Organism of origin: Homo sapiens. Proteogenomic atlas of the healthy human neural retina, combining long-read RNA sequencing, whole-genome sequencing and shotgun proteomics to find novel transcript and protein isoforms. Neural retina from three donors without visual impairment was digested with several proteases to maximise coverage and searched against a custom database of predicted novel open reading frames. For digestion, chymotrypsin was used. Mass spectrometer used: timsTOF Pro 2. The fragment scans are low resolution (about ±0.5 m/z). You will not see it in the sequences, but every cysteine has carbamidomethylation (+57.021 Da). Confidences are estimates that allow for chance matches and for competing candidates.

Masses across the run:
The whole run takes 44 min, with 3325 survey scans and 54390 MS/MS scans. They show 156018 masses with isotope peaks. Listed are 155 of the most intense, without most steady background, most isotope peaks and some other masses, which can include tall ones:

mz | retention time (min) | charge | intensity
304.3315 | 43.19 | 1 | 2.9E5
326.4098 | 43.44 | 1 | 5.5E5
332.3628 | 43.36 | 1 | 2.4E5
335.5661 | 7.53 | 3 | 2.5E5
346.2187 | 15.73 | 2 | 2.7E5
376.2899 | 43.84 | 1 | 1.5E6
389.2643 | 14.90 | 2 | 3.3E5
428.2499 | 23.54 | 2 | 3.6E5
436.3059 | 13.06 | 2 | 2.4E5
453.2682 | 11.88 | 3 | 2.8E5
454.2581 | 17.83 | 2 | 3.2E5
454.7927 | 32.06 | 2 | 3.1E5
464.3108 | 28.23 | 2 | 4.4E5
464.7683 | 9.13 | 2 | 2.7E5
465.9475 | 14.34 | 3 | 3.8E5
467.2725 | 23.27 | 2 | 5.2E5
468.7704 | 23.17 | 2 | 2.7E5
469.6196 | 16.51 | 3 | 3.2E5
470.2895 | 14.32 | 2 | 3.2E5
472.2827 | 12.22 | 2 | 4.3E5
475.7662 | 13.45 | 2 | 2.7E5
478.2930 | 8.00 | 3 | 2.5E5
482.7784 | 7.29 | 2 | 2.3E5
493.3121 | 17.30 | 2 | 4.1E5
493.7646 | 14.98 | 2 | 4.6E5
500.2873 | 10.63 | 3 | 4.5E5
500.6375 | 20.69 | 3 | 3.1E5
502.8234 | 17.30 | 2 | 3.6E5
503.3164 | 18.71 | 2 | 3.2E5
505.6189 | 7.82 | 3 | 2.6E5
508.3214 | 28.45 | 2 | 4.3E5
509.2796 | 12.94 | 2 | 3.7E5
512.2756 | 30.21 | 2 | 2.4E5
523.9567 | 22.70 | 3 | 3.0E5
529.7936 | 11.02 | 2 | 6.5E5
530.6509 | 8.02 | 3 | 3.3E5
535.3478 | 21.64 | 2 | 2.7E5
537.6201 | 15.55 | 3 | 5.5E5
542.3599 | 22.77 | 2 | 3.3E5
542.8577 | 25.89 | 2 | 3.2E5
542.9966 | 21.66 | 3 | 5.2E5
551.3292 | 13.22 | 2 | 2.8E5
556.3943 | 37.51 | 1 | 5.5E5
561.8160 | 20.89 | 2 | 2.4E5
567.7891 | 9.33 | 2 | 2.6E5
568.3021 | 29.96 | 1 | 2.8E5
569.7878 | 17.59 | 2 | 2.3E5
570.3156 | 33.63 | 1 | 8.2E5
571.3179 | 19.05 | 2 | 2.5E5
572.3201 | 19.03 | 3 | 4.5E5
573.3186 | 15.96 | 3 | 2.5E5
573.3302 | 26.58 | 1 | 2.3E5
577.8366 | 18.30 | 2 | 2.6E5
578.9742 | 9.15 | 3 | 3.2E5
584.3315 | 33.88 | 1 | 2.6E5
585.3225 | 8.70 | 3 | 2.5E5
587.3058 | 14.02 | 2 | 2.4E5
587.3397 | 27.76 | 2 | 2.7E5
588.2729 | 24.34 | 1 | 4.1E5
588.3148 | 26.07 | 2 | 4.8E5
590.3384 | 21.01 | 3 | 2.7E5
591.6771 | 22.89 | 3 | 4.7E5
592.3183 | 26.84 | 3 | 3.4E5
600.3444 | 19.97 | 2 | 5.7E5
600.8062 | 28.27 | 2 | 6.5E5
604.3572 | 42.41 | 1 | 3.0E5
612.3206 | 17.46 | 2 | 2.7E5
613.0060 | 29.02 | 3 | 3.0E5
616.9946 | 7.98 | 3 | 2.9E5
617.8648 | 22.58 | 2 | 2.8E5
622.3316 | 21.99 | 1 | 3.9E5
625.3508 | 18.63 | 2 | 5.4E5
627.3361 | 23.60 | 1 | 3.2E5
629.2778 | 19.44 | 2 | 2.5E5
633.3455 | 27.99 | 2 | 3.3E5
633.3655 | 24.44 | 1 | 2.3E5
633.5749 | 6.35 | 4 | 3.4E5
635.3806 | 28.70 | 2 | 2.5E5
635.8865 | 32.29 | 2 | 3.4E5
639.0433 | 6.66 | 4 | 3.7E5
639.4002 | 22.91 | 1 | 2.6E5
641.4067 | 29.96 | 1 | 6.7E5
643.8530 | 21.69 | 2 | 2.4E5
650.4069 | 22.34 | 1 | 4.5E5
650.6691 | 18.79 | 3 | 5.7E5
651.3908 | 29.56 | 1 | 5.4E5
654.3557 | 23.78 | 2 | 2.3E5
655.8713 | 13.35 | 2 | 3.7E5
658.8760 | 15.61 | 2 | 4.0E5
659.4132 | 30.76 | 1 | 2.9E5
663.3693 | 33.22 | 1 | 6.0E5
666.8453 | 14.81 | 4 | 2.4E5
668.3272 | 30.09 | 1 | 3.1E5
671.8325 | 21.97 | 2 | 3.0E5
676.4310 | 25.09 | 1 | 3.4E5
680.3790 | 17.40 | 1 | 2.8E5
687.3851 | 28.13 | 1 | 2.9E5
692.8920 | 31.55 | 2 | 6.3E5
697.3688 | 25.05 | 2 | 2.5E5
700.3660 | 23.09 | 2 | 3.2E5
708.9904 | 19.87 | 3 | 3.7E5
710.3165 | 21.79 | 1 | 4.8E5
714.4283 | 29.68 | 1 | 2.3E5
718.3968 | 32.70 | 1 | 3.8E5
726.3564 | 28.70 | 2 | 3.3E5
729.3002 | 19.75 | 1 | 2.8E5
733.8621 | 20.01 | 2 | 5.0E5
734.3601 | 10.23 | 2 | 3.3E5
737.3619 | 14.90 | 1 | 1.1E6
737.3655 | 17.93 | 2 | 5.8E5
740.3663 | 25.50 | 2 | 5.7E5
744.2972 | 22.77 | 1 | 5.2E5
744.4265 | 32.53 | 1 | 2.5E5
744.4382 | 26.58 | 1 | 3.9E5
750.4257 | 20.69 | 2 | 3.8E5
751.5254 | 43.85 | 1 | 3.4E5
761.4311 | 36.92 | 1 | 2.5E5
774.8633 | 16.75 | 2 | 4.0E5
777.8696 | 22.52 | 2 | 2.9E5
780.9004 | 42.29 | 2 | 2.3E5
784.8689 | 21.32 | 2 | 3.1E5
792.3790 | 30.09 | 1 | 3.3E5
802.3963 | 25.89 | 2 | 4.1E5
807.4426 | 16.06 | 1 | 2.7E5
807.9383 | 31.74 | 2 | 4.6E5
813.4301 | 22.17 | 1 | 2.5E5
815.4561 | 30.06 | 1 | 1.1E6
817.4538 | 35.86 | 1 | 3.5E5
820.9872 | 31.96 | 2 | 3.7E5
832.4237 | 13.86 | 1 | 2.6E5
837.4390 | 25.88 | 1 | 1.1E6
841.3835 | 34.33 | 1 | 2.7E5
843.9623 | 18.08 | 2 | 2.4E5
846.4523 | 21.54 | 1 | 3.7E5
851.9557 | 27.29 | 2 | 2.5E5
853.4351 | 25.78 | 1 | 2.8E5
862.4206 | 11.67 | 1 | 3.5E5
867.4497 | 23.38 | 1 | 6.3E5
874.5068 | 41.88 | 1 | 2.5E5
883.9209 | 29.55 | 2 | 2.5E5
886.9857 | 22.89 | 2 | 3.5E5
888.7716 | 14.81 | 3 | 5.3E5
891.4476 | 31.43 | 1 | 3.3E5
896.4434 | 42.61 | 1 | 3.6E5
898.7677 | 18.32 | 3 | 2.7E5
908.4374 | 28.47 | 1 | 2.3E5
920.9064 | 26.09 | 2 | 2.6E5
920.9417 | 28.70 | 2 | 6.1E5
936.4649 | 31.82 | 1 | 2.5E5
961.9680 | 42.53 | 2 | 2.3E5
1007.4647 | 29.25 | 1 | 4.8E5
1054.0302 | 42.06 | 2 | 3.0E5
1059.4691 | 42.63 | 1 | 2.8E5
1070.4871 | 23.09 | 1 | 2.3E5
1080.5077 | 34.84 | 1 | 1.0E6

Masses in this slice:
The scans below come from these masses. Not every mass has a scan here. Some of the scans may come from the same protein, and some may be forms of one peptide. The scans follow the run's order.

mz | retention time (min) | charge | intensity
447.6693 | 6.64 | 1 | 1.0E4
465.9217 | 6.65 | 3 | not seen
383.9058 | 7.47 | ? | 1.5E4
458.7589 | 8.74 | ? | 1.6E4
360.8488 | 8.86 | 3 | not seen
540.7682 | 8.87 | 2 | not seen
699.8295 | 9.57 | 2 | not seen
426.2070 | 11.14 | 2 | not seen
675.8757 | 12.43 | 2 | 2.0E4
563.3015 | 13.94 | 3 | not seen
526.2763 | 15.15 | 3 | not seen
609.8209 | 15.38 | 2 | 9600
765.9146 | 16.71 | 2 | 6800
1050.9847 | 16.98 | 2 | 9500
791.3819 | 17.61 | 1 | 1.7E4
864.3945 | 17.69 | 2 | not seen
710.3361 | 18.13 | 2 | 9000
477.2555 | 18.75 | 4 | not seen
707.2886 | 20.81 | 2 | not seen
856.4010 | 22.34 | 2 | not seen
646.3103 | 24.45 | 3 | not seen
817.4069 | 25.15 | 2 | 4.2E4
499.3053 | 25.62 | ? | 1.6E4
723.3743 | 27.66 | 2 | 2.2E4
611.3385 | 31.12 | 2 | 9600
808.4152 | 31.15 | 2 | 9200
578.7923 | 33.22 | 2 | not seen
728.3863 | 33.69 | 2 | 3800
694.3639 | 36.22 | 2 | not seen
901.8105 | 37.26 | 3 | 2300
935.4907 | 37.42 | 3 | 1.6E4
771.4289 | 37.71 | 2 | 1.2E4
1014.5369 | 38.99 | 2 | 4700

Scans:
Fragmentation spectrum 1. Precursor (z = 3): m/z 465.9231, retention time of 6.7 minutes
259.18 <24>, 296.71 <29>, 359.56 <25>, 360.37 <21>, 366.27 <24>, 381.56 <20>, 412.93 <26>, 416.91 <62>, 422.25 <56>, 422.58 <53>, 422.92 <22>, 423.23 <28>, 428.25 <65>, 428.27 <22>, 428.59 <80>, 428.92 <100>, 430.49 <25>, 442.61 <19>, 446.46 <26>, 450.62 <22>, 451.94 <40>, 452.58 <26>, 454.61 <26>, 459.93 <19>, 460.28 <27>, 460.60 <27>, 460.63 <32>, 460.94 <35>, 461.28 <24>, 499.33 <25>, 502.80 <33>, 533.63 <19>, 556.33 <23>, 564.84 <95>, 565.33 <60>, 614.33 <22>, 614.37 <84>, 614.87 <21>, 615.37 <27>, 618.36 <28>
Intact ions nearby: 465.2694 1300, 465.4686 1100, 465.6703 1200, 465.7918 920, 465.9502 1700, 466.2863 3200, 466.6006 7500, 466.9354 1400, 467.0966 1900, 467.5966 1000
Candidates, best first: not identified

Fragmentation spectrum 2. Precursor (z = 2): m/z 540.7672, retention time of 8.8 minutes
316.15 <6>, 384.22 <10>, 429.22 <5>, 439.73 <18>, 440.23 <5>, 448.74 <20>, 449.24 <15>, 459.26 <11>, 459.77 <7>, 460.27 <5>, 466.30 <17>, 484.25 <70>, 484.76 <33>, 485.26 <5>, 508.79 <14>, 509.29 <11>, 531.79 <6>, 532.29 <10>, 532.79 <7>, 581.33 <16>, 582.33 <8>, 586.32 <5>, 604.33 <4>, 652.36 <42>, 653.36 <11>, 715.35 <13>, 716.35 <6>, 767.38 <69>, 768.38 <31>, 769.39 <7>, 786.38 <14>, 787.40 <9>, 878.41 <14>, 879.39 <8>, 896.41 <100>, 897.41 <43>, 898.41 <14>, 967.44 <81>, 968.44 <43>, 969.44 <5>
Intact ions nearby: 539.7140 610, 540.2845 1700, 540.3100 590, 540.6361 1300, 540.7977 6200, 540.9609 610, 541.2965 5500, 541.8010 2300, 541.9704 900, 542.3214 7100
Candidates, best first:
1) IAEDADRKY: 0.99
Protein: Tropomyosin alpha-1 chain (TPM1, P09493)
Annotated peaks: y3 466.30, y4 581.33, y5 652.36, y6 767.38, y6++ 384.22, y7 896.41, y7++ 448.74, y8 967.44, y8++ 484.25, b4 429.22, y7-H2O 878.41, y7-H2O++ 439.73, precursor-H2O++ 531.79, y4 13C 582.33, y5 13C 653.36, y6 13C 768.38, y7 13C 897.41, y8 13C 968.44

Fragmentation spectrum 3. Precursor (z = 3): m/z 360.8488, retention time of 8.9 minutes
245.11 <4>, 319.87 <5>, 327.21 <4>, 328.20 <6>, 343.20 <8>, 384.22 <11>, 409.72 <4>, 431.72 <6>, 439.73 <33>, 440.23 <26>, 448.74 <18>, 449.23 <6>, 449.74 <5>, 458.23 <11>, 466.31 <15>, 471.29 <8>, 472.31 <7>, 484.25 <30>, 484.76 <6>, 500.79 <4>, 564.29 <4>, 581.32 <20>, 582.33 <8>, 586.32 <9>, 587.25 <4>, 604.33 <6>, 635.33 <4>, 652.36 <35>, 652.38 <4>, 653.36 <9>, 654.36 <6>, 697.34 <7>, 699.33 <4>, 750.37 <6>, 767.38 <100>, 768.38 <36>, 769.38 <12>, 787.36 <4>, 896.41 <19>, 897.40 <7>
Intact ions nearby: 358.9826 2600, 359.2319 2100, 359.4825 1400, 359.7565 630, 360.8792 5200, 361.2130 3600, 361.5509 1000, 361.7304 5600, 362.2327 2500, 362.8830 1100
The same neutral mass as scan 2, at another charge and at about the same time. Shared peaks include that scan's y3, y4, y5, y6, y6++, y7, y7++ and y8++.
Candidates, best first:
1) IAEDADRKY: 0.99
Protein: Tropomyosin alpha-1 chain (TPM1, P09493)
Annotated peaks: y3 466.31, y4 581.32, y5 652.36, y6 767.38, y6++ 384.22, y7 896.41, y7++ 448.74, y8++ 484.25, y4-NH3 564.29, y5-NH3 635.33, y6-NH3 750.37, y7-H2O++ 439.73, y4 13C 582.33, y6 13C 768.38, y7 13C 897.40

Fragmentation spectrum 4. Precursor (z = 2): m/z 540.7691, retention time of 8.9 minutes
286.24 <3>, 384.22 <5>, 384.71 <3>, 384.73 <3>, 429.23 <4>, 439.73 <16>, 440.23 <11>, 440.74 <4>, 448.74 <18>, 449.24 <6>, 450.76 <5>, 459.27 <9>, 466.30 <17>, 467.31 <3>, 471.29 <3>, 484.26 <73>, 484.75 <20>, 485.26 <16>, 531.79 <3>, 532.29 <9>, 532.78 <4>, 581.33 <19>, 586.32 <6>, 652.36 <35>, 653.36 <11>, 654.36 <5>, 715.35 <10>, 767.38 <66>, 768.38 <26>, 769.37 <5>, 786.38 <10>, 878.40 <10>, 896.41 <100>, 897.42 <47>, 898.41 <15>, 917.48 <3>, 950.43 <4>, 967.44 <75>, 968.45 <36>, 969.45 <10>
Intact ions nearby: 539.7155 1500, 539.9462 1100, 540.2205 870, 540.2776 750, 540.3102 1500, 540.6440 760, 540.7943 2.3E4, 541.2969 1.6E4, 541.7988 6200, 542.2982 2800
The same neutral mass as scan 3, in a different charge state and at about the same time. Shared peaks include that scan's y3, y4, y5, y6, y6++, y7, y7++ and y8++.
Candidates, best first:
1) IAEDADRKY: 0.99
Protein: Tropomyosin alpha-1 chain (TPM1, P09493)
Annotated peaks: y3 466.30, y4 581.33, y5 652.36, y6 767.38, y6++ 384.22, y7 896.41, y7++ 448.74, y8 967.44, y8++ 484.26, b4 429.23, y3-NH3 449.24, y7-H2O 878.40, y7-H2O++ 439.73, y8-NH3 950.43, a3 286.24, precursor-H2O++ 531.79, y3 13C 467.31, y5 13C 653.36, y6 13C 768.38, y7 13C 897.42, y8 13C 968.45

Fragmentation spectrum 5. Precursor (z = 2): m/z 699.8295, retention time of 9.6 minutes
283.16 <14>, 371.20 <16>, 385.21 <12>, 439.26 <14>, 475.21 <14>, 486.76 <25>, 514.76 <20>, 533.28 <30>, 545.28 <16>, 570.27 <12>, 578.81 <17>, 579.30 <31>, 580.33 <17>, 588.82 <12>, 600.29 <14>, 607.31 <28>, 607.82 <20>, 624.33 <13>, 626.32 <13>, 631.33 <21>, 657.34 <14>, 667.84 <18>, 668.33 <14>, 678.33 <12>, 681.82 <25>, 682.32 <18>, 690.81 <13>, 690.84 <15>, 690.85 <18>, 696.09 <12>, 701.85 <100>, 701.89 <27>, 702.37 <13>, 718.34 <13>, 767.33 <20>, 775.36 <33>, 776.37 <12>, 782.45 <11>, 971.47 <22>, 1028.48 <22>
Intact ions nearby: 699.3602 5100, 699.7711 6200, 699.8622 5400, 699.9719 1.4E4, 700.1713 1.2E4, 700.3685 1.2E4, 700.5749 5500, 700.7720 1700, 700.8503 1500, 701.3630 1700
Candidates, best first:
1) GQGGAGPVGGQGPRGM[+15.9949]: 0.95
Protein: Splicing factor, proline- and glutamine-rich (SFPQ, P23246)
Annotated peaks: y5 533.28, y7 718.34, y8 775.36, y10 971.47, y11 1028.48, y11++ 514.76, y13++ 578.81, b5 371.20, b8 624.33, b4-NH3 283.16, b8-NH3 or y14++ 607.31, precursor-H2O++ 690.85, y8 13C 776.37

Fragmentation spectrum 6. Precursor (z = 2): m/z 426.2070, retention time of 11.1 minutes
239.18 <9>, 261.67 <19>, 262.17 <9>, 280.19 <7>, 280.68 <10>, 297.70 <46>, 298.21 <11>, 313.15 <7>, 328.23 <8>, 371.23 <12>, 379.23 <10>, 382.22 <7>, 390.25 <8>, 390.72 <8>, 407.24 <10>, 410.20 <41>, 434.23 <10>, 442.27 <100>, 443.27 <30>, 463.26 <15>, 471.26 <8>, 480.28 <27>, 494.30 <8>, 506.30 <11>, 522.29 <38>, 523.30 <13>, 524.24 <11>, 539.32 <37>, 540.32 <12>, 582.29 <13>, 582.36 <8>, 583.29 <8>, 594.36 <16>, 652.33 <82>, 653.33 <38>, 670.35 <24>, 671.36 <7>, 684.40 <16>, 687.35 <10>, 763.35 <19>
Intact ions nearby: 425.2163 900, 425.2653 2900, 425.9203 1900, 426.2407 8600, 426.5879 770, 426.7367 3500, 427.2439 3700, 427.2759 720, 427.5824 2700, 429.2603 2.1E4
Candidates, best first:
1) AQKNPMY: 0.99
Protein: Splicing factor, proline- and glutamine-rich (SFPQ, P23246)
Annotated peaks: y2 313.15, y3 410.20, y4 524.24, y5 652.33, y6++ 390.72, b3 328.23, b4 442.27, b5 539.32, b6 670.35, y6-NH3 763.35, b5-NH3 522.29, b4 13C 443.27, b5-NH3 13C 523.30, b5 13C 540.32, y5 13C 653.33, b6 13C 671.36

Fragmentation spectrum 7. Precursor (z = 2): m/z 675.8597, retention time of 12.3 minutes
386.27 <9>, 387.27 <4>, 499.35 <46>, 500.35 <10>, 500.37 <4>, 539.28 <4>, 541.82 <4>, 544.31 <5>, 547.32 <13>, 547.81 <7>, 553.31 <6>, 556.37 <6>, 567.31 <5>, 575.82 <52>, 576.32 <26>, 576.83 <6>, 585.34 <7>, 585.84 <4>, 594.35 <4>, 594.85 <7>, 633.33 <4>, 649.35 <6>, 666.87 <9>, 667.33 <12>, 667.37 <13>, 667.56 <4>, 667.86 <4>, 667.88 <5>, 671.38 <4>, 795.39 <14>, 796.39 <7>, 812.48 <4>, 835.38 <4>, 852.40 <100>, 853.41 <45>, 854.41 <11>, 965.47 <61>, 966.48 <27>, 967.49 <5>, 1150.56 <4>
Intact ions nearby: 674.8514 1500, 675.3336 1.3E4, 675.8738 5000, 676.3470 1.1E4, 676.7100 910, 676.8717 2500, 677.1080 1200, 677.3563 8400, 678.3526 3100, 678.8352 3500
Candidates, best first:
1) SIGKIGGAQNRSY: 0.99
Protein: Macrophage migration inhibitory factor (MIF, P14174)
Annotated peaks: y4 539.28, y5 667.33, y7 795.39, y8 852.40, y9 965.47, y10++ 547.32, y11 1150.56, y11++ 575.82, b4 386.27, b5 499.35, b6 556.37, b9 812.48, y5-H2O 649.35, y8-NH3 835.38, precursor-H2O++ 666.87, b5 13C 500.35, y7 13C 796.39, y8 13C 853.41, y9 13C 966.48

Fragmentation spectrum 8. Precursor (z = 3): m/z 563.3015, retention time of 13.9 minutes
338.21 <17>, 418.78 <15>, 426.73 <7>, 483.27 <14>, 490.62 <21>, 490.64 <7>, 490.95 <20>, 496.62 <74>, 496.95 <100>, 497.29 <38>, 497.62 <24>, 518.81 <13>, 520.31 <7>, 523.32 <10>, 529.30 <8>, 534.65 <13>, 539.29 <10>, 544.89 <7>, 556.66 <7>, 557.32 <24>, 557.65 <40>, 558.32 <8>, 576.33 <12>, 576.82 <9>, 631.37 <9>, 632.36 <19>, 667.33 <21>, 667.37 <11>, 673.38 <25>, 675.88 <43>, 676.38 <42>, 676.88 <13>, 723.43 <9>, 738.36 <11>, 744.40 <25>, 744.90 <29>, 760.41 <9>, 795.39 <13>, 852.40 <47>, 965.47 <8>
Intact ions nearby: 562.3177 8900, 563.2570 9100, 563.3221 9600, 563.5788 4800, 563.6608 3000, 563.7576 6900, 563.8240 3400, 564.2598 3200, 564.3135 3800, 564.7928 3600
Against scan 7, the neutral mass is about 337.18 Da heavier. The peaks in common include scan 7's y4, y5, y7, y8 and y9. Moved by the same mass, divided by the ion's charge: that scan's b4 to 723.43 (b7 here), y11++ to 744.40 (y14++ here).
Candidates, best first:
1) SLHSIGKIGGAQNRSY: 0.99
Protein: Macrophage migration inhibitory factor (MIF, P14174)
Annotated peaks: y4 539.29, y5 667.33, y6 738.36, y7 795.39, y8 852.40, y8++ 426.73, y9 965.47, y9++ 483.27, y13++ 675.88, y14++ 744.40, y14+++ 496.95, y15+++ 534.65, b3 338.21, b7 723.43, b8++ 418.78, b5-H2O 520.31, y12++ or b13++ 632.36, precursor-H2O+++ 557.65

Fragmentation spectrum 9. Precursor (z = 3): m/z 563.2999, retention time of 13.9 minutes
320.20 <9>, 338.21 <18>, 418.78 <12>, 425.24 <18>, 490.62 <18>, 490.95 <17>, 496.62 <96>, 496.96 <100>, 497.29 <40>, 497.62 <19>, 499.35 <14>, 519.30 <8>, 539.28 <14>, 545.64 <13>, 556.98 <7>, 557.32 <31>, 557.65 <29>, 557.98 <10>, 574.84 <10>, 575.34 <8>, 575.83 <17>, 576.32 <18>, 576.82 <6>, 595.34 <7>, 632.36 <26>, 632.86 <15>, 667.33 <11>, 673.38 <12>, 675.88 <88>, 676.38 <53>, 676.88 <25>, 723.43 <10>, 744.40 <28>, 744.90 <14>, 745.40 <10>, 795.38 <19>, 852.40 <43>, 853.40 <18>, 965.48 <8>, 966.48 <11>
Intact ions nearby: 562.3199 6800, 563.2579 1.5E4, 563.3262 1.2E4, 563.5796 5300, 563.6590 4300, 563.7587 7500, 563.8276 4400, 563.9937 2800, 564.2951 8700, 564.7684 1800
Same precursor as scan 8 and at about the same time. The peaks in common include that scan's y4, y5, y7, y8, y9, y13++, y14++ and y14+++.
Candidates, best first:
1) SLHSIGKIGGAQNRSY: 0.99
Protein: Macrophage migration inhibitory factor (MIF, P14174)
Annotated peaks: y4 539.28, y5 667.33, y7 795.38, y8 852.40, y9 965.48, y13++ 675.88, y14++ 744.40, y14+++ 496.96, b3 338.21, b6 595.34, b7 723.43, b8++ 418.78, b12++ 575.34, b3-H2O 320.20, y3 or b4 425.24, y12++ or b13++ 632.36, precursor-H2O+++ 557.32, y8 13C 853.40

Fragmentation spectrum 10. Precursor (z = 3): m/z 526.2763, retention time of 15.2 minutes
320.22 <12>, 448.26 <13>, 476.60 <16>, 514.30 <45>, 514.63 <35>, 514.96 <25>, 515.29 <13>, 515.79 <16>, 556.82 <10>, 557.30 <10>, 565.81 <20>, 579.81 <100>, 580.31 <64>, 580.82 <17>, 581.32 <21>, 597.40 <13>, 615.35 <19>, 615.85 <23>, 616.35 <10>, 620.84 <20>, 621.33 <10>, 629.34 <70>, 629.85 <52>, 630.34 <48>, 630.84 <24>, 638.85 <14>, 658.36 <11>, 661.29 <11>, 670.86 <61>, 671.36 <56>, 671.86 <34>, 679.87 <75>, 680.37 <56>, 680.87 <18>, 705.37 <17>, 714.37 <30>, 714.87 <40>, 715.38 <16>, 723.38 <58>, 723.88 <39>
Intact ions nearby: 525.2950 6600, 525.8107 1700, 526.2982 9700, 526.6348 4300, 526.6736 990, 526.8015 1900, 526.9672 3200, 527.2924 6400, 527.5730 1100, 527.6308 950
Candidates, best first:
1) AIRKQSTDEEVTSL: 0.90
Protein: Transcription elongation factor A protein 1 (TCEA1, P23193)
Annotated peaks: y3 320.22, b5 597.40, b10++ 579.81, b11++ 629.34, b12++ 679.87, b13++ 723.38

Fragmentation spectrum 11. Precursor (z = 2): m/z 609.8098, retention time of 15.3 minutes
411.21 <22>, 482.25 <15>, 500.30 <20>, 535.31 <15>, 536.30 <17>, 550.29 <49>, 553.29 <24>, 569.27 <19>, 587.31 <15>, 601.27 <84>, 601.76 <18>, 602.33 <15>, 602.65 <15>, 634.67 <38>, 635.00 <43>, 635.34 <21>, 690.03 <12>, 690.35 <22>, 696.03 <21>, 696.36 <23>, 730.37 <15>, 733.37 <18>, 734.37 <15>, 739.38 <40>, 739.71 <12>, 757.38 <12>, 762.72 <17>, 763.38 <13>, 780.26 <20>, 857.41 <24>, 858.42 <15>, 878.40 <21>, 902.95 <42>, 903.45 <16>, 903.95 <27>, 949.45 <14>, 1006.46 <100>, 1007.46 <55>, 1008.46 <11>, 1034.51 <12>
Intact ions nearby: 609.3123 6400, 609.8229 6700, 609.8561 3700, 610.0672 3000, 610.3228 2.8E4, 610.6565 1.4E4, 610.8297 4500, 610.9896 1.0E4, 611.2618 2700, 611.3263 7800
Candidates, best first:
1) IVGADNVGSKQM: 0.99
Protein: Large ribosomal subunit protein uL10 (RPLP0, P05388) (or a close relative)
Annotated peaks: y5 550.29, y7 763.38, y8 878.40, y9 949.45, y10 1006.46, b6-NH3 or y11++ 553.29, precursor-H2O++ 601.27, y10 13C 1007.46

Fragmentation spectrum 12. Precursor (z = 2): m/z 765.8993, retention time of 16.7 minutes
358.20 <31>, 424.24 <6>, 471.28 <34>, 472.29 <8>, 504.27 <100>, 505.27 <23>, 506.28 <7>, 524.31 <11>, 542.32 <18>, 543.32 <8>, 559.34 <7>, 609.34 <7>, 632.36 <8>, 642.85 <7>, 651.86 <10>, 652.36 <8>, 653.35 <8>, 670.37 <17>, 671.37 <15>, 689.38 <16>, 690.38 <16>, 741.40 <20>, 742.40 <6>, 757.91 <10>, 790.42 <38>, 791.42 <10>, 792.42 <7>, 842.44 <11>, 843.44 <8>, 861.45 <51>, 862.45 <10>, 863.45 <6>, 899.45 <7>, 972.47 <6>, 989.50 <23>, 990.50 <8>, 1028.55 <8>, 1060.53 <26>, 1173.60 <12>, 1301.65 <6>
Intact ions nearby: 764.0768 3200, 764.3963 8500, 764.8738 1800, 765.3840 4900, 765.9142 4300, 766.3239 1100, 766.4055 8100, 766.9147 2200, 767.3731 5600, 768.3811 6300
Candidates, best first:
1) TQQLAQATGKPPQY: 0.99
Protein: Macrophage migration inhibitory factor (MIF, P14174)
Annotated peaks: y4 504.27, y5 632.36, y6 689.38, y7 790.42, y8 861.45, y9 989.50, y10 1060.53, y11 1173.60, y12 1301.65, b3 358.20, b4 471.28, b5 542.32, b6 670.37, b7 741.40, b8 842.44, b9 899.45, y9-NH3 972.47, b5-H2O 524.31, b6-H2O 652.36, b4 13C 472.29, y4 13C 505.27, b5 13C 543.32, b7 13C 742.40, y7 13C 791.42, y8 13C 862.45, y9 13C 990.50

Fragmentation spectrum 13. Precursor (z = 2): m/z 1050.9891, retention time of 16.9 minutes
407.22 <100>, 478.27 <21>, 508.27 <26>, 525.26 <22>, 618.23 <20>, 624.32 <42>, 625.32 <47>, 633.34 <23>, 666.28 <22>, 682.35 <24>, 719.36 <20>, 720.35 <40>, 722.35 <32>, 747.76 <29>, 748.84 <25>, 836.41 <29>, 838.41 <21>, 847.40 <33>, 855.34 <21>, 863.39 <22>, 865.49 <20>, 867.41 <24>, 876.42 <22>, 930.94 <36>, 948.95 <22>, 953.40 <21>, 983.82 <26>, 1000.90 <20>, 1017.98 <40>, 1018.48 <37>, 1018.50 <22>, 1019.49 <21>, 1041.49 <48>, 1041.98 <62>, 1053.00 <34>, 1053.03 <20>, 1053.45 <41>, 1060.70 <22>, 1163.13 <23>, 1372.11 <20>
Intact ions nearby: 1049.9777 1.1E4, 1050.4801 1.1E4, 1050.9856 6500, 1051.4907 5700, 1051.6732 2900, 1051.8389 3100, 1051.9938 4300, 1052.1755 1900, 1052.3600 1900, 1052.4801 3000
Candidates, best first:
1) GQGGAGPVGGQGPRGM[+15.9949]GPGTPAGY via the M+2 peak: 0.30
2) GQGGAGPVGGQ[+0.9840]GPRGM[+15.9949]GPGTPAGY via the M+1 peak: 0.20
3) GQ[+0.9840]GGAGPVGGQGPRGM[+15.9949]GPGTPAGY via the M+1 peak: 0.15
The extra dalton could be deamidation or an isotope peak.
Protein: Splicing factor, proline- and glutamine-rich (SFPQ, P23246), if the peptide is right
Annotated peaks for the first candidate: y4 407.22, y8 719.36, y18++ 836.41, b7 525.26, b8 624.32, b22++ 930.94, b10-H2O 720.35, a11 838.41, y5 or b7-NH3 508.27, precursor-NH3++ 1041.98

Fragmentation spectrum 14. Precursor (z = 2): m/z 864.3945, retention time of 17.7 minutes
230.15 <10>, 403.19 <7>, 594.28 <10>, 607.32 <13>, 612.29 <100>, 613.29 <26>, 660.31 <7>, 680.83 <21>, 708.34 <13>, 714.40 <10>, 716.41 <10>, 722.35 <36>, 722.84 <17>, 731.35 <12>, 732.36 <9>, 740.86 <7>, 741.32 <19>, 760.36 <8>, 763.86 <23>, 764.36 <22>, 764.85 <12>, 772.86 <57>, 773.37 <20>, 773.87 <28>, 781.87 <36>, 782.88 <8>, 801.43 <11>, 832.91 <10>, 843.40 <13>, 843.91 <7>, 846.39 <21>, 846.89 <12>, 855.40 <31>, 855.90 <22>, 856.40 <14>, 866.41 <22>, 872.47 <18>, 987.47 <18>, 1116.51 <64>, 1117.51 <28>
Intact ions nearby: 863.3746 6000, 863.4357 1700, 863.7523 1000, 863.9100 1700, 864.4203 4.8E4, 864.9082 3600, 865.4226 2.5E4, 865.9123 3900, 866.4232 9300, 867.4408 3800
Candidates, best first:
1) TQVQTRSADEPM[+15.9949]TTF: 0.98
Protein: Transcription elongation factor A protein 1 (TCEA1, P23193)
Annotated peaks: y5 612.29, y6 741.32, b2 230.15, b6 714.40, b7 801.43, b8 872.47, b9 987.47, b10 1116.51, b11++ 607.32, b12++ 680.83, b13++ 731.35, b14++ 781.87, y5-H2O 594.28, y13-H2O++ 740.86, b13-H2O++ 722.35, b14-H2O++ 772.86, precursor-H2O++ 855.40, y5 13C 613.29, b10 13C 1117.51

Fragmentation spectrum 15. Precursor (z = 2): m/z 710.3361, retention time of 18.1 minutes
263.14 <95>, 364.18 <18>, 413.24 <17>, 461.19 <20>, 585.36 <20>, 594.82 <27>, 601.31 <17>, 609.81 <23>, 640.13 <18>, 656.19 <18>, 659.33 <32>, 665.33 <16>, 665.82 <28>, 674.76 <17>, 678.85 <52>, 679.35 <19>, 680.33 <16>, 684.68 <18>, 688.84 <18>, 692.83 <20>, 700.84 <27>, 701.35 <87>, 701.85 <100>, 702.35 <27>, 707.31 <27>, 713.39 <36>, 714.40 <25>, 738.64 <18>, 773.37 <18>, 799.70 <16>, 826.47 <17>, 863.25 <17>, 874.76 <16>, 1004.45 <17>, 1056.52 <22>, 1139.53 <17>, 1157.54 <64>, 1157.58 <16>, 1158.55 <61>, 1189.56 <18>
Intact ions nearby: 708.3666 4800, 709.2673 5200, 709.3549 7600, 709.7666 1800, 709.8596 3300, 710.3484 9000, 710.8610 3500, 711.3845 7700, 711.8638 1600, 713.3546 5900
Candidates, best first:
1) AEIAKAELDDTPM[+15.9949]: 0.99
Protein: Splicing factor, proline- and glutamine-rich (SFPQ, P23246)
Annotated peaks: y2 263.14, y3 364.18, y6 707.31, y12++ 674.76, b7 713.39, b8 826.47, b10 1056.52, b11 1157.54, y4-H2O 461.19, y11-H2O++ 601.31, b11-H2O 1139.53, precursor-H2O++ 701.35

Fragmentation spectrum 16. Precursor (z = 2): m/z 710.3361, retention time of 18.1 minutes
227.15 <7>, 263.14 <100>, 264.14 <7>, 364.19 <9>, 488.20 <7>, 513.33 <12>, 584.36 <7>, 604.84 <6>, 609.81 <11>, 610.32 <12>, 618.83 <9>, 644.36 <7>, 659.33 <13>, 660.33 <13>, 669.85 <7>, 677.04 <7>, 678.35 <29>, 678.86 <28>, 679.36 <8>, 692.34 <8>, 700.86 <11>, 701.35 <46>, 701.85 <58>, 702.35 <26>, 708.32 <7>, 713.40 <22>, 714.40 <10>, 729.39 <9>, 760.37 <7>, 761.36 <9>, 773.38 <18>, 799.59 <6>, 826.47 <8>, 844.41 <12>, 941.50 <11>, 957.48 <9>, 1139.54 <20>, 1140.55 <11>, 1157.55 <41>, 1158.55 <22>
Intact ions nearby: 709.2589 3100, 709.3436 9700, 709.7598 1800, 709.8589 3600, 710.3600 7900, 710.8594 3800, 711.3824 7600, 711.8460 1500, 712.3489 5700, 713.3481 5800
Same precursor as scan 15 and at about the same time. The peaks in common include scan 15's b7, b8, b11, y2 and y3.
Candidates, best first:
1) AEIAKAELDDTPM[+15.9949]: 0.99
Protein: Splicing factor, proline- and glutamine-rich (SFPQ, P23246)
Annotated peaks: y2 263.14, y3 364.19, y11++ 610.32, b5 513.33, b6 584.36, b7 713.40, b8 826.47, b9 941.50, b11 1157.55, b11-H2O 1139.54, precursor-H2O++ 701.35, b7 13C 714.40, b11 13C 1158.55

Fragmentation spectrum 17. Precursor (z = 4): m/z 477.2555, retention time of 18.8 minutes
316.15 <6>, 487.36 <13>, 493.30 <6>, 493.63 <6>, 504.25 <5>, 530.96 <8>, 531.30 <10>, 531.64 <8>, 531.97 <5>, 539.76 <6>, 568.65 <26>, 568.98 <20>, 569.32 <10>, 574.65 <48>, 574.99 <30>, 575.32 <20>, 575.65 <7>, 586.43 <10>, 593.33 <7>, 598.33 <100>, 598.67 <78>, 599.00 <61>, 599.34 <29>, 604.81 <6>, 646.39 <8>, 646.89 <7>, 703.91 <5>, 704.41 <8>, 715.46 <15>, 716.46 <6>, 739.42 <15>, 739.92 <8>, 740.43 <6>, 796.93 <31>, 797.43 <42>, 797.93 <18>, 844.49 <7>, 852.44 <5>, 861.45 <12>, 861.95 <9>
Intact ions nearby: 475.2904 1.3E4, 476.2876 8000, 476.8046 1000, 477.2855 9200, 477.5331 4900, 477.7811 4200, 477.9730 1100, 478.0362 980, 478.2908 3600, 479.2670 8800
Candidates, best first:
1) IAEDADRKYEEVARKL: 0.99
Protein: Tropomyosin alpha-1 chain (TPM1, P09493)
Annotated peaks: y4 487.36, y5 586.43, y6 715.46, y7 844.49, y8++ 504.25, y10++ 646.39, y11++ 703.91, y12++ 739.42, y13++ 796.93, y14++ 861.45, y14+++ 574.65, y15+++ 598.33, b9++ or y13+++ 531.64, y6 13C 716.46

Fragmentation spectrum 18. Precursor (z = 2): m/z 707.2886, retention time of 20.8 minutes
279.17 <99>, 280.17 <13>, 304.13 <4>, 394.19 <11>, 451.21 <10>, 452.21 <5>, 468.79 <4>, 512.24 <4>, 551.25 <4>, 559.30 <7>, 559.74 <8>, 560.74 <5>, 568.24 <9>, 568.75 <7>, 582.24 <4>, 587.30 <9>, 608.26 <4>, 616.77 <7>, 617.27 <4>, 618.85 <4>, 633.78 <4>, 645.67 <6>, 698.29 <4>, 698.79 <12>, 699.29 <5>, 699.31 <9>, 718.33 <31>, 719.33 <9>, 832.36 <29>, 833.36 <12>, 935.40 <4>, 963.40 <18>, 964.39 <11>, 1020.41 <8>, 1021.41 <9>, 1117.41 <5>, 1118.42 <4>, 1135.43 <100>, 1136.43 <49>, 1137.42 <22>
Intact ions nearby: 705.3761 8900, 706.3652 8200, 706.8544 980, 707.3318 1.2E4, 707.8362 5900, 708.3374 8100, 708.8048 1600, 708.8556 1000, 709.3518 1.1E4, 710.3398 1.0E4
Candidates, best first:
1) RMGGGGAMNMGDPY: 0.99
Protein: Splicing factor, proline- and glutamine-rich (SFPQ, P23246)
Annotated peaks: y2 279.17, y3 394.19, y4 451.21, y5 582.24, b7 587.30, b8 718.33, b9 832.36, b10 963.40, b11 1020.41, b12 1135.43, b12++ 568.24, b13++ 616.77, b12-H2O 1117.41, a7 559.30, a10 935.40, precursor-H2O++ 698.29, b8 13C 719.33, b9 13C 833.36, b10 13C 964.39, b12 13C 1136.43

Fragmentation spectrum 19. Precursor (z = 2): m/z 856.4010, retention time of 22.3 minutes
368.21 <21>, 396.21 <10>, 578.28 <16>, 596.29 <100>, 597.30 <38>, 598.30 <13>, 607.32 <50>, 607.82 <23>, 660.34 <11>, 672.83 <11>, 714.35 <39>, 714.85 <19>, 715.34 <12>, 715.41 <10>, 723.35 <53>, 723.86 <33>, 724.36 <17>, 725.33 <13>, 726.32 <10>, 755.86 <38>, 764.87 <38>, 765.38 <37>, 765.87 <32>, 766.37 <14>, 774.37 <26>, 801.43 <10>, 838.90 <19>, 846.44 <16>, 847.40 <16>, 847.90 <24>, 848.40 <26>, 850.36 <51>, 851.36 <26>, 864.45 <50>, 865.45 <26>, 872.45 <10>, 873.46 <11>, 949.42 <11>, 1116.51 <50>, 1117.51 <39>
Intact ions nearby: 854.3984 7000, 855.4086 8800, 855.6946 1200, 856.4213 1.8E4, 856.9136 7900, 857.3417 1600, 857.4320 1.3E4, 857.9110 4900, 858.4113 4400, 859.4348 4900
Against scan 14, this peptide measures about 15.99 Da lighter. The peaks in common include scan 14's b6, b7, b8, b10 and b11++. Shifted by that mass, divided by the ion's charge: scan 14's b12++ to 672.83, b13++ to 723.35, y5 to 596.29, y6 to 725.33.
Candidates, best first:
1) TQVQTRSADEPMTTF: 0.99
Protein: Transcription elongation factor A protein 1 (TCEA1, P23193)
Annotated peaks: y3 368.21, y5 596.29, y6 725.33, b6 714.35, b7 801.43, b8 872.45, b10 1116.51, b11++ 607.32, b12++ 672.83, b13++ 723.35, y5 13C 597.30, b10 13C 1117.51

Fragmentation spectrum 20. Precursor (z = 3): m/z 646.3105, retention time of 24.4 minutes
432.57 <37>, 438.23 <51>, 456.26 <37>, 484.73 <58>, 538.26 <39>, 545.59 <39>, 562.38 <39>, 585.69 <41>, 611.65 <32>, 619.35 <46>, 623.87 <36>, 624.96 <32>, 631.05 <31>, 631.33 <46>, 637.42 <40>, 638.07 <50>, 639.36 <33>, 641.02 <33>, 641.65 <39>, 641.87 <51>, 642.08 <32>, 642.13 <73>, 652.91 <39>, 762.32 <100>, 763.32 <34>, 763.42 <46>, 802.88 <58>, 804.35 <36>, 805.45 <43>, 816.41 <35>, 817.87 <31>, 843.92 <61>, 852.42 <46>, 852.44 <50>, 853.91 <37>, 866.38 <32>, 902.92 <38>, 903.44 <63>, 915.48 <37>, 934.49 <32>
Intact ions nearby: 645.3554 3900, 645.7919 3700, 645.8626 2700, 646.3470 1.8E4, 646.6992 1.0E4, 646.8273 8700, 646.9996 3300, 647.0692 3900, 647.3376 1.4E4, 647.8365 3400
Candidates, best first:
1) SEGKCAELEEELKTVTN: 0.99
Protein: Tropomyosin alpha-1 chain (TPM1, P09493)
Annotated peaks: y5 562.38, y7 804.35, y11++ 652.91, b7 762.32, b8++ 438.23, b14++ 802.88, b15++ 852.44, b16++ 902.92, b7 13C 763.32

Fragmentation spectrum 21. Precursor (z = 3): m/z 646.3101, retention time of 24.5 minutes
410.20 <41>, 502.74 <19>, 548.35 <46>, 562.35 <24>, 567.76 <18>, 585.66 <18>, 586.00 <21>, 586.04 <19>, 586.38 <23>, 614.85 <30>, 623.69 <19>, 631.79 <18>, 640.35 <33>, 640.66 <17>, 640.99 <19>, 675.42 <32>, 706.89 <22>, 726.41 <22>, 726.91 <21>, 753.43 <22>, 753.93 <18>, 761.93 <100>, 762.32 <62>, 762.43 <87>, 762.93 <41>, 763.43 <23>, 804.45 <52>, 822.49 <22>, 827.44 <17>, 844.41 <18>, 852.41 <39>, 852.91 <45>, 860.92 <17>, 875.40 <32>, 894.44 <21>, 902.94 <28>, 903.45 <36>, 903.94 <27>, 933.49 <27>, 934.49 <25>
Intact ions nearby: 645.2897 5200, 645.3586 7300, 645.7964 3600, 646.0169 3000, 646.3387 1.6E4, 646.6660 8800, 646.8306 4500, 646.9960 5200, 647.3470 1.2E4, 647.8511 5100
The same precursor as scan 20 and at about the same time. Shared peaks include scan 20's b7, b15++, b16++, y5 and y7.
Candidates, best first:
1) SEGKCAELEEELKTVTN: 0.99
Protein: Tropomyosin alpha-1 chain (TPM1, P09493)
Annotated peaks: y5 562.35, y6 675.42, y7 804.45, y8 933.49, y15++ 860.92, b7 762.43, b8 875.40, b9++ 502.74, b11++ 631.79, b15++ 852.91, b16++ 902.94, precursor-H2O+++ 640.35

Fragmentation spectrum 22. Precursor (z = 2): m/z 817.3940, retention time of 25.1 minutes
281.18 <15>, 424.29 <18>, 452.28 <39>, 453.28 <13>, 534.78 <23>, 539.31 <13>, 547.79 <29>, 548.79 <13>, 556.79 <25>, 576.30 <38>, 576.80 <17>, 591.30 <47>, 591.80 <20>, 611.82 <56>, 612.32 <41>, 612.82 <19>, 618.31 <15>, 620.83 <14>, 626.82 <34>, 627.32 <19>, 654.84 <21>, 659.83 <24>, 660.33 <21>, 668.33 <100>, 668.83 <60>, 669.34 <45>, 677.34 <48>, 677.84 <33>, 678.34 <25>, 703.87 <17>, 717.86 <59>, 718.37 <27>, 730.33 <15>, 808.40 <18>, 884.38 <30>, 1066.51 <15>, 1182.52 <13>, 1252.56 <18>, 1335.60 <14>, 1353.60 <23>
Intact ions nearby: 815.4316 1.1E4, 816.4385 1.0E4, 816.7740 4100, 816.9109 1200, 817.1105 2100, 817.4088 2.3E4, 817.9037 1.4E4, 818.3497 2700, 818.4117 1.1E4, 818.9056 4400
Candidates, best first:
1) [+42.0106]-AAGPISERNQDATVY: 0.99
Protein: Splicing factor 3B subunit 4 (SF3B4, Q15427)
Annotated peaks: y2 281.18, y10 1182.52, b5 452.28, b6 539.31, b7 668.33, b10 1066.51, b11++ 591.30, b12 1252.56, b12++ 626.82, b13 1353.60, b13++ 677.34, b13-H2O 1335.60, a5 424.29, precursor-H2O++ 808.40

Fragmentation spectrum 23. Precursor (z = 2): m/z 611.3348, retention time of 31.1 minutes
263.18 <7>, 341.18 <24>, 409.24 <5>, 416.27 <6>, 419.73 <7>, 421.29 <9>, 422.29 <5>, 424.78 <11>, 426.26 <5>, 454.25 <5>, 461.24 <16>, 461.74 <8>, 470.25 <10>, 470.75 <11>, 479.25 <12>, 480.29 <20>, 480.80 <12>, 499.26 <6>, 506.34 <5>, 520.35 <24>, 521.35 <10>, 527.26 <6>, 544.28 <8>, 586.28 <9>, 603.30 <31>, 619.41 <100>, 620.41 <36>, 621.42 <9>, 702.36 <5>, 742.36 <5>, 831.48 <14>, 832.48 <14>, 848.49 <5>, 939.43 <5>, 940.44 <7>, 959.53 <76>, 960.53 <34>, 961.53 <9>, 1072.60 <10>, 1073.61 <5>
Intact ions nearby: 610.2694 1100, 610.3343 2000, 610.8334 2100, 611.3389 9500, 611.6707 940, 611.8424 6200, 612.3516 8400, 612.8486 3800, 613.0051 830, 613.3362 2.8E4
Candidates, best first:
1) IAVHVVPDQLM: 0.99
Protein: Macrophage migration inhibitory factor (MIF, P14174)
Annotated peaks: y2 263.18, y4 506.34, y5 603.30, y6 702.36, b4 421.29, b5 520.35, b6 619.41, b8 831.48, b8++ 416.27, b9 959.53, b9++ 480.29, b10 1072.60, y5-NH3 586.28, b5 13C 521.35, b6 13C 620.41, b9 13C 960.53, b10 13C 1073.61

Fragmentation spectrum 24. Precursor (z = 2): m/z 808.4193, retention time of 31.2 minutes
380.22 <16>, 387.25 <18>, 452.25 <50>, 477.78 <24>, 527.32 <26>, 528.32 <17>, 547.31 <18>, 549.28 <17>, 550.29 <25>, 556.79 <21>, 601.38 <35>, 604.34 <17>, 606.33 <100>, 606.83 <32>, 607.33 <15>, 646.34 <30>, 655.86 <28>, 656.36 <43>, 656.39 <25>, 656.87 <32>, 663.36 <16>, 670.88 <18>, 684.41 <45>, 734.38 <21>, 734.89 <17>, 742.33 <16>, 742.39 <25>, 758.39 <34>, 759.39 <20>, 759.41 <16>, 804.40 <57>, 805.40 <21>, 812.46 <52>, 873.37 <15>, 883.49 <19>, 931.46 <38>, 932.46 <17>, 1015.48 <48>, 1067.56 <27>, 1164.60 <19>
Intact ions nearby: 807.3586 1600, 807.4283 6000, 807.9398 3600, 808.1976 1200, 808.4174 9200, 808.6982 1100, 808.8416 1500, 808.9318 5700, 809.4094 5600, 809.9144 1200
Candidates, best first:
1) ADAPPPPSAPNPVVSSL: 0.90
Protein: Splicing factor 3B subunit 4 (SF3B4, Q15427)
Annotated peaks: y6 601.38, y8 812.46, y9 883.49, y11 1067.56, y12 1164.60, b5 452.25, b6 549.28, b7 646.34, b9 804.40, b11 1015.48, y4-H2O 387.25, b9 13C 805.40

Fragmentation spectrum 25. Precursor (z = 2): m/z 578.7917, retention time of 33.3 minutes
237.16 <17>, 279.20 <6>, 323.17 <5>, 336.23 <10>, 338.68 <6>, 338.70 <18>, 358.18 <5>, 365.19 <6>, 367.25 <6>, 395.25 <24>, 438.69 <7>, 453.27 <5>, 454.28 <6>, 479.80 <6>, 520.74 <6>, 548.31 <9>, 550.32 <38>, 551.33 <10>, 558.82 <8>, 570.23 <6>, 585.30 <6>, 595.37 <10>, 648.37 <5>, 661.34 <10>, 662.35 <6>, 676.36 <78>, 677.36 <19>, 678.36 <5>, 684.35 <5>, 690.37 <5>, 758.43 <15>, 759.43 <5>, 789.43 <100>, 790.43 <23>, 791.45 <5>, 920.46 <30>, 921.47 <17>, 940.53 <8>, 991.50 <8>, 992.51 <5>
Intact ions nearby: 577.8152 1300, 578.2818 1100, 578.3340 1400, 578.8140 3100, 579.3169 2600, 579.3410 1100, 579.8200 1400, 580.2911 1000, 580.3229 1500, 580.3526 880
Candidates, best first:
1) HVVPDQLMAF: 0.99
Protein: Macrophage migration inhibitory factor (MIF, P14174)
Annotated peaks: y8 920.46, b3 336.23, b5 548.31, b6 676.36, b6++ 338.70, b7 789.43, b7++ 395.25, b9 991.50, a6 648.37, y2 or b2 237.16, b6 13C 677.36, b7 13C 790.43, y8 13C 921.47, b9 13C 992.51

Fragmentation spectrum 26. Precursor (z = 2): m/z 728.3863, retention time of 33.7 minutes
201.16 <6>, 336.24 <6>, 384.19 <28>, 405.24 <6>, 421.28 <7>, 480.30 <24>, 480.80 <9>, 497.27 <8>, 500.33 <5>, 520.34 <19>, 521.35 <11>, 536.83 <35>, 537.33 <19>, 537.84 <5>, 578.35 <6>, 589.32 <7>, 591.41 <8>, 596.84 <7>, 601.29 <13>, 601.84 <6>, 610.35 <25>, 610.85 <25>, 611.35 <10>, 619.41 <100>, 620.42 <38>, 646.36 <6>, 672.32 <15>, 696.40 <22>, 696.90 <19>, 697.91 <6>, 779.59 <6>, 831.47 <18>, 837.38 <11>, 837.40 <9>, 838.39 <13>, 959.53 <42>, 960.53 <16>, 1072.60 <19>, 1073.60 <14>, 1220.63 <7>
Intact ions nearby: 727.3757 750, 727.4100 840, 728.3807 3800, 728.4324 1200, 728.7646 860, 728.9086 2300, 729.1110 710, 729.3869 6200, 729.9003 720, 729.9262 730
Compared with scan 23, the neutral mass is about 234.10 Da heavier. Shared peaks include that scan's b4, b5, b6, b8, b9 and b10. Shifted by that mass: scan 23's y2 to 497.27 (y4 here), y5 to 837.38 (y7 here).
Candidates, best first:
1) IAVHVVPDQLM[+15.9949]AF: 0.99
Protein: Macrophage migration inhibitory factor (MIF, P14174)
Annotated peaks: y3 384.19, y4 497.27, y7 837.38, y12++ 672.32, b4 421.28, b5 520.34, b6 619.41, b8 831.47, b9 959.53, b10 1072.60, b10++ 536.83, b11++ 610.35, a6 591.41, b9++ or y4-NH3 480.30, b6 13C 620.42, b9 13C 960.53, b10 13C 1073.60

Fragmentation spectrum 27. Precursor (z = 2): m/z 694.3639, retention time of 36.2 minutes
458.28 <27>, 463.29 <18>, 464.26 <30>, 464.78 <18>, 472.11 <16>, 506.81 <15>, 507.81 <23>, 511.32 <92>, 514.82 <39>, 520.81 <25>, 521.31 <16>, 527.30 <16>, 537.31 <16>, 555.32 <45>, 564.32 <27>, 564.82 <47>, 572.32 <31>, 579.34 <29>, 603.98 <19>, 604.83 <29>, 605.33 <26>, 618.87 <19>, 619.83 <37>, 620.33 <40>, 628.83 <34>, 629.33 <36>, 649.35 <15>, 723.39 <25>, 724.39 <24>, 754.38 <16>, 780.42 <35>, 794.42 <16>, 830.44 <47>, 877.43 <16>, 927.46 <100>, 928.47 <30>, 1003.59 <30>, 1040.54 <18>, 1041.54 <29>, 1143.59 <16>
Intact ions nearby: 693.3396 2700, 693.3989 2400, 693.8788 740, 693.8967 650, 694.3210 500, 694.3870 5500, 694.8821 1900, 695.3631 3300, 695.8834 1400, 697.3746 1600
Candidates, best first:
1) PRASVPDGFLSEL: 0.99
Protein: Macrophage migration inhibitory factor (MIF, P14174)
Annotated peaks: y7 780.42, y8 877.43, b5 511.32, b7 723.39, b9 927.46, b9++ 464.26, b10 1040.54, b10++ 520.81, b11++ 564.32, b12++ 628.83, b9 13C 928.47

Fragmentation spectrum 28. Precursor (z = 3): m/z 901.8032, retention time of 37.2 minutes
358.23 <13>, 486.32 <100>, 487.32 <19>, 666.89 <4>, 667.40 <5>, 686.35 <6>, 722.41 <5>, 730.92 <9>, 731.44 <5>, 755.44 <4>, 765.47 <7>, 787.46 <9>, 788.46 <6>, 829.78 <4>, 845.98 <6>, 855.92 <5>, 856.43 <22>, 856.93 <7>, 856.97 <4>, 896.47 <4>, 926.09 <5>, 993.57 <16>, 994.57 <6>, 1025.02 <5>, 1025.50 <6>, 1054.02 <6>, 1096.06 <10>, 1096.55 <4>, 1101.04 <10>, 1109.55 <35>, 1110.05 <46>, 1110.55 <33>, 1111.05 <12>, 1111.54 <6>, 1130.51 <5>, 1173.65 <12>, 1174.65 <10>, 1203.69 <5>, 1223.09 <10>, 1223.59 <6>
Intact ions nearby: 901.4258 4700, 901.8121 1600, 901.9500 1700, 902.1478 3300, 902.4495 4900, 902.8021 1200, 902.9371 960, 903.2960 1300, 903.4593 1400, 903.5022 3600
Candidates, best first:
1) TTPRPVIVEPLEQLDDEDGLPEKL: 0.90
Protein: Splicing factor, proline- and glutamine-rich (SFPQ, P23246)
Annotated peaks: y4 486.32, y10 1130.51, y12++ 686.35, y15++ 855.92, b7 765.47, b9 993.57, b11 1203.69, b12++ 666.89, b13++ 730.92, b14++ 787.46, b20++ 1110.05, b22++ 1223.09, b20-NH3++ or b20-H2O++ 1101.04, y4 13C 487.32, b9 13C 994.57

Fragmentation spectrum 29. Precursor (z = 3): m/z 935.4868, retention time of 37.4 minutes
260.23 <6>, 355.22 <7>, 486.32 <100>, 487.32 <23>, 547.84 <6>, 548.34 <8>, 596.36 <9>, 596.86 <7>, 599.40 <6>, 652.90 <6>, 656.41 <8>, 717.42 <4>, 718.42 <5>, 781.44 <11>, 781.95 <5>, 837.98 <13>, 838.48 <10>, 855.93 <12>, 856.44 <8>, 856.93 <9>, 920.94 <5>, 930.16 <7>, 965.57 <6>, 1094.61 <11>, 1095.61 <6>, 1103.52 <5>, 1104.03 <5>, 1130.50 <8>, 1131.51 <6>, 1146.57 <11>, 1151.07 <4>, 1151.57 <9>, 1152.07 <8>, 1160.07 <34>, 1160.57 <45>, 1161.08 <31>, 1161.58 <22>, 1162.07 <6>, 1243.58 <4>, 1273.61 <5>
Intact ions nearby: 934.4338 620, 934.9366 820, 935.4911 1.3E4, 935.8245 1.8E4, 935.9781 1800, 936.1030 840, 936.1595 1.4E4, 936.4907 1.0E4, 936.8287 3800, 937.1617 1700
Relative to scan 28, the neutral mass is about 101.05 Da heavier. Shared peaks include that scan's y4, y10 and y15++. Moved by the same mass, divided by the ion's charge: that scan's b9 to 1094.61 (b10 here), b12++ to 717.42 (b13++ here), b13++ to 781.44 (b14++ here), b14++ to 837.98 (b15++ here), b20++ to 1160.57 (b21++ here).
Candidates, best first:
1) TTTPRPVIVEPLEQLDDEDGLPEKL: 0.90
Protein: Splicing factor, proline- and glutamine-rich (SFPQ, P23246)
Annotated peaks: y2 260.23, y4 486.32, y5 599.40, y6 656.41, y10 1130.50, y11 1243.58, y15++ 855.93, y16++ 920.94, b9 965.57, b10 1094.61, b10++ 547.84, b11++ 596.36, b12++ 652.90, b13++ 717.42, b14++ 781.44, b15++ 837.98, b20++ 1103.52, b21++ 1160.57, b21-H2O++ 1151.07, y4 13C 487.32, b10 13C 1095.61, y10 13C 1131.51

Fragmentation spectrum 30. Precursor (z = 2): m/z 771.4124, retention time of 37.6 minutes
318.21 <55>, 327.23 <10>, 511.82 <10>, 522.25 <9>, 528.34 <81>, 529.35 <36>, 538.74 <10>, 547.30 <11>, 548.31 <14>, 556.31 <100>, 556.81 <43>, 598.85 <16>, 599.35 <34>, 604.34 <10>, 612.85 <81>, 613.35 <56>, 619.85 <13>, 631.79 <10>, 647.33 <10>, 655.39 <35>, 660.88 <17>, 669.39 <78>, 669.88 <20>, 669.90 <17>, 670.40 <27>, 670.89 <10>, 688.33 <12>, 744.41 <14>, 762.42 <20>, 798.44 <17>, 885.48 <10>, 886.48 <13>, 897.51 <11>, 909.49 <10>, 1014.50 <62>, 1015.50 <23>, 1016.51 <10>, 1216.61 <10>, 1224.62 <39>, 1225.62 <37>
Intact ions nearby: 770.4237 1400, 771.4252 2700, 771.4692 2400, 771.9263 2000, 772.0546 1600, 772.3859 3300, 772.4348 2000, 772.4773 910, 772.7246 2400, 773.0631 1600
Candidates, best first:
1) VGGLDEKVSEPLLW: 0.99
Protein: Splicing factor 3B subunit 4 (SF3B4, Q15427)
Annotated peaks: y2 318.21, y4 528.34, y6 744.41, b4 327.23, b8 798.44, b9 885.48, b10 1014.50, b11++ 556.31, b12 1224.62, b12++ 612.85, b13++ 669.39, precursor-H2O++ 762.42, y4 13C 529.35, b10 13C 1015.50, b12 13C 1225.62

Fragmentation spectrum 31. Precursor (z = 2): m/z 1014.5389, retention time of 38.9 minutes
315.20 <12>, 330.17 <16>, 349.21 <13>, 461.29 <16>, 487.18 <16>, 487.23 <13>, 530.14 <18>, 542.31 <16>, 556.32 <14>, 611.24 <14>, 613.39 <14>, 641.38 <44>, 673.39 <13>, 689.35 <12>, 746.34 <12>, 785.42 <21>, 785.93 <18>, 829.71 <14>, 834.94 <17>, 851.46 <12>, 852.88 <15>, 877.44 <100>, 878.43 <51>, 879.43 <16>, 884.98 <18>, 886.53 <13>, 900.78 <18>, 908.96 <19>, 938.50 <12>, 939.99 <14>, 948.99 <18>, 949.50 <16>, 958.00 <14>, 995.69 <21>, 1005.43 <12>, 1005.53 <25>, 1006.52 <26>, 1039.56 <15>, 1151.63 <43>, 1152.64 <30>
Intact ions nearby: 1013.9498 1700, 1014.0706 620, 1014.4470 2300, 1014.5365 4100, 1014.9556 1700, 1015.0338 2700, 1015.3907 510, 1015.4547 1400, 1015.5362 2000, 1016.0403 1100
Candidates, best first:
1) IVNTNVPRASVPDGFLSEL: 0.90
Protein: Macrophage migration inhibitory factor (MIF, P14174)
Annotated peaks: y4 461.29, y8 877.44, y16++ 851.46, y18++ 958.00, b5 542.31, b6 641.38, b11 1151.63, y3-H2O 330.17, a6 613.39, b18++ or y18-H2O++ 948.99, precursor-H2O++ 1005.53, y8 13C 878.43, b11 13C 1152.64

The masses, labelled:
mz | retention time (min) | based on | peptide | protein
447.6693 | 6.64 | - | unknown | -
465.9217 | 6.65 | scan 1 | unknown | -
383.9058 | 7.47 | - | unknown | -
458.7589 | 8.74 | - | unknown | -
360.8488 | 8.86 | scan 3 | IAEDADRKY | TPM1
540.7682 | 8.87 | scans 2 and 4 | IAEDADRKY | TPM1
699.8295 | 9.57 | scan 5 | GQGGAGPVGGQGPRGM[+15.9949] | SFPQ
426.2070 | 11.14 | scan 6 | AQKNPMY | SFPQ
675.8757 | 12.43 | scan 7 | SIGKIGGAQNRSY | MIF
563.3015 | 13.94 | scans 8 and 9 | SLHSIGKIGGAQNRSY | MIF
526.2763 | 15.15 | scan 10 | AIRKQSTDEEVTSL | TCEA1
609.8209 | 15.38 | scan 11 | IVGADNVGSKQM | RPLP0 (or a close relative)
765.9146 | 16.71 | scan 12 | TQQLAQATGKPPQY | MIF
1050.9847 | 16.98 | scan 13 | GQGGAGPVGGQGPRGM[+15.9949]GPGTPAGY via the M+2 peak (only a guess) | SFPQ, if the peptide is right
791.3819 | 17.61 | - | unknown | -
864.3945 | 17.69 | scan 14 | TQVQTRSADEPM[+15.9949]TTF | TCEA1
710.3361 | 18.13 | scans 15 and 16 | AEIAKAELDDTPM[+15.9949] | SFPQ
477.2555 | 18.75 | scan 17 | IAEDADRKYEEVARKL | TPM1
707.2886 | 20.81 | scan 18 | RMGGGGAMNMGDPY | SFPQ
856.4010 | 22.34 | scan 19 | TQVQTRSADEPMTTF | TCEA1
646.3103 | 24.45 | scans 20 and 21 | SEGKCAELEEELKTVTN | TPM1
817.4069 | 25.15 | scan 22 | [+42.0106]-AAGPISERNQDATVY | SF3B4
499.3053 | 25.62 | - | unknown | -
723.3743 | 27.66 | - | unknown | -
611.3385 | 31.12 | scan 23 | IAVHVVPDQLM | MIF
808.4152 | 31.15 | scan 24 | ADAPPPPSAPNPVVSSL | SF3B4
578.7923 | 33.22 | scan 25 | HVVPDQLMAF | MIF
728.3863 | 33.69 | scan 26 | IAVHVVPDQLM[+15.9949]AF | MIF
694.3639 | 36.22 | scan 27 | PRASVPDGFLSEL | MIF
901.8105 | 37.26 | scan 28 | TTPRPVIVEPLEQLDDEDGLPEKL | SFPQ
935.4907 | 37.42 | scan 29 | TTTPRPVIVEPLEQLDDEDGLPEKL | SFPQ
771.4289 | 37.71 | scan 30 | VGGLDEKVSEPLLW | SF3B4
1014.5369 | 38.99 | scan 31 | IVNTNVPRASVPDGFLSEL | MIF

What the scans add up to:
- Scans 2, 3, 4, 17, 20 and 21: 3 peptides of Tropomyosin alpha-1 chain (TPM1, P09493). These scans cover residues 154-169 and 186-202 of its 284 residues.
- Scans 5, 6, 15, 16, 18, 28 and 29: 6 peptides of Splicing factor, proline- and glutamine-rich (SFPQ, P23246). These scans cover residues 345-357, 439-470, 611-624 and 668-683 of its 707 residues. Scan 13 may belong here too.
- Scans 7, 8, 9, 12, 23, 25, 26, 27 and 31: 8 peptides of Macrophage migration inhibitory factor (MIF, P14174). These scans cover residues 5-50 and 61-76 of its 115 residues.
- Scans 10, 14 and 19: 2 peptides of Transcription elongation factor A protein 1 (TCEA1, P23193). These scans cover residues 52-65 and 274-288 of its 301 residues.
- Scans 22, 24 and 30: 3 peptides of Splicing factor 3B subunit 4 (SF3B4, Q15427). These scans cover residues 2-30 and 212-228 of its 424 residues.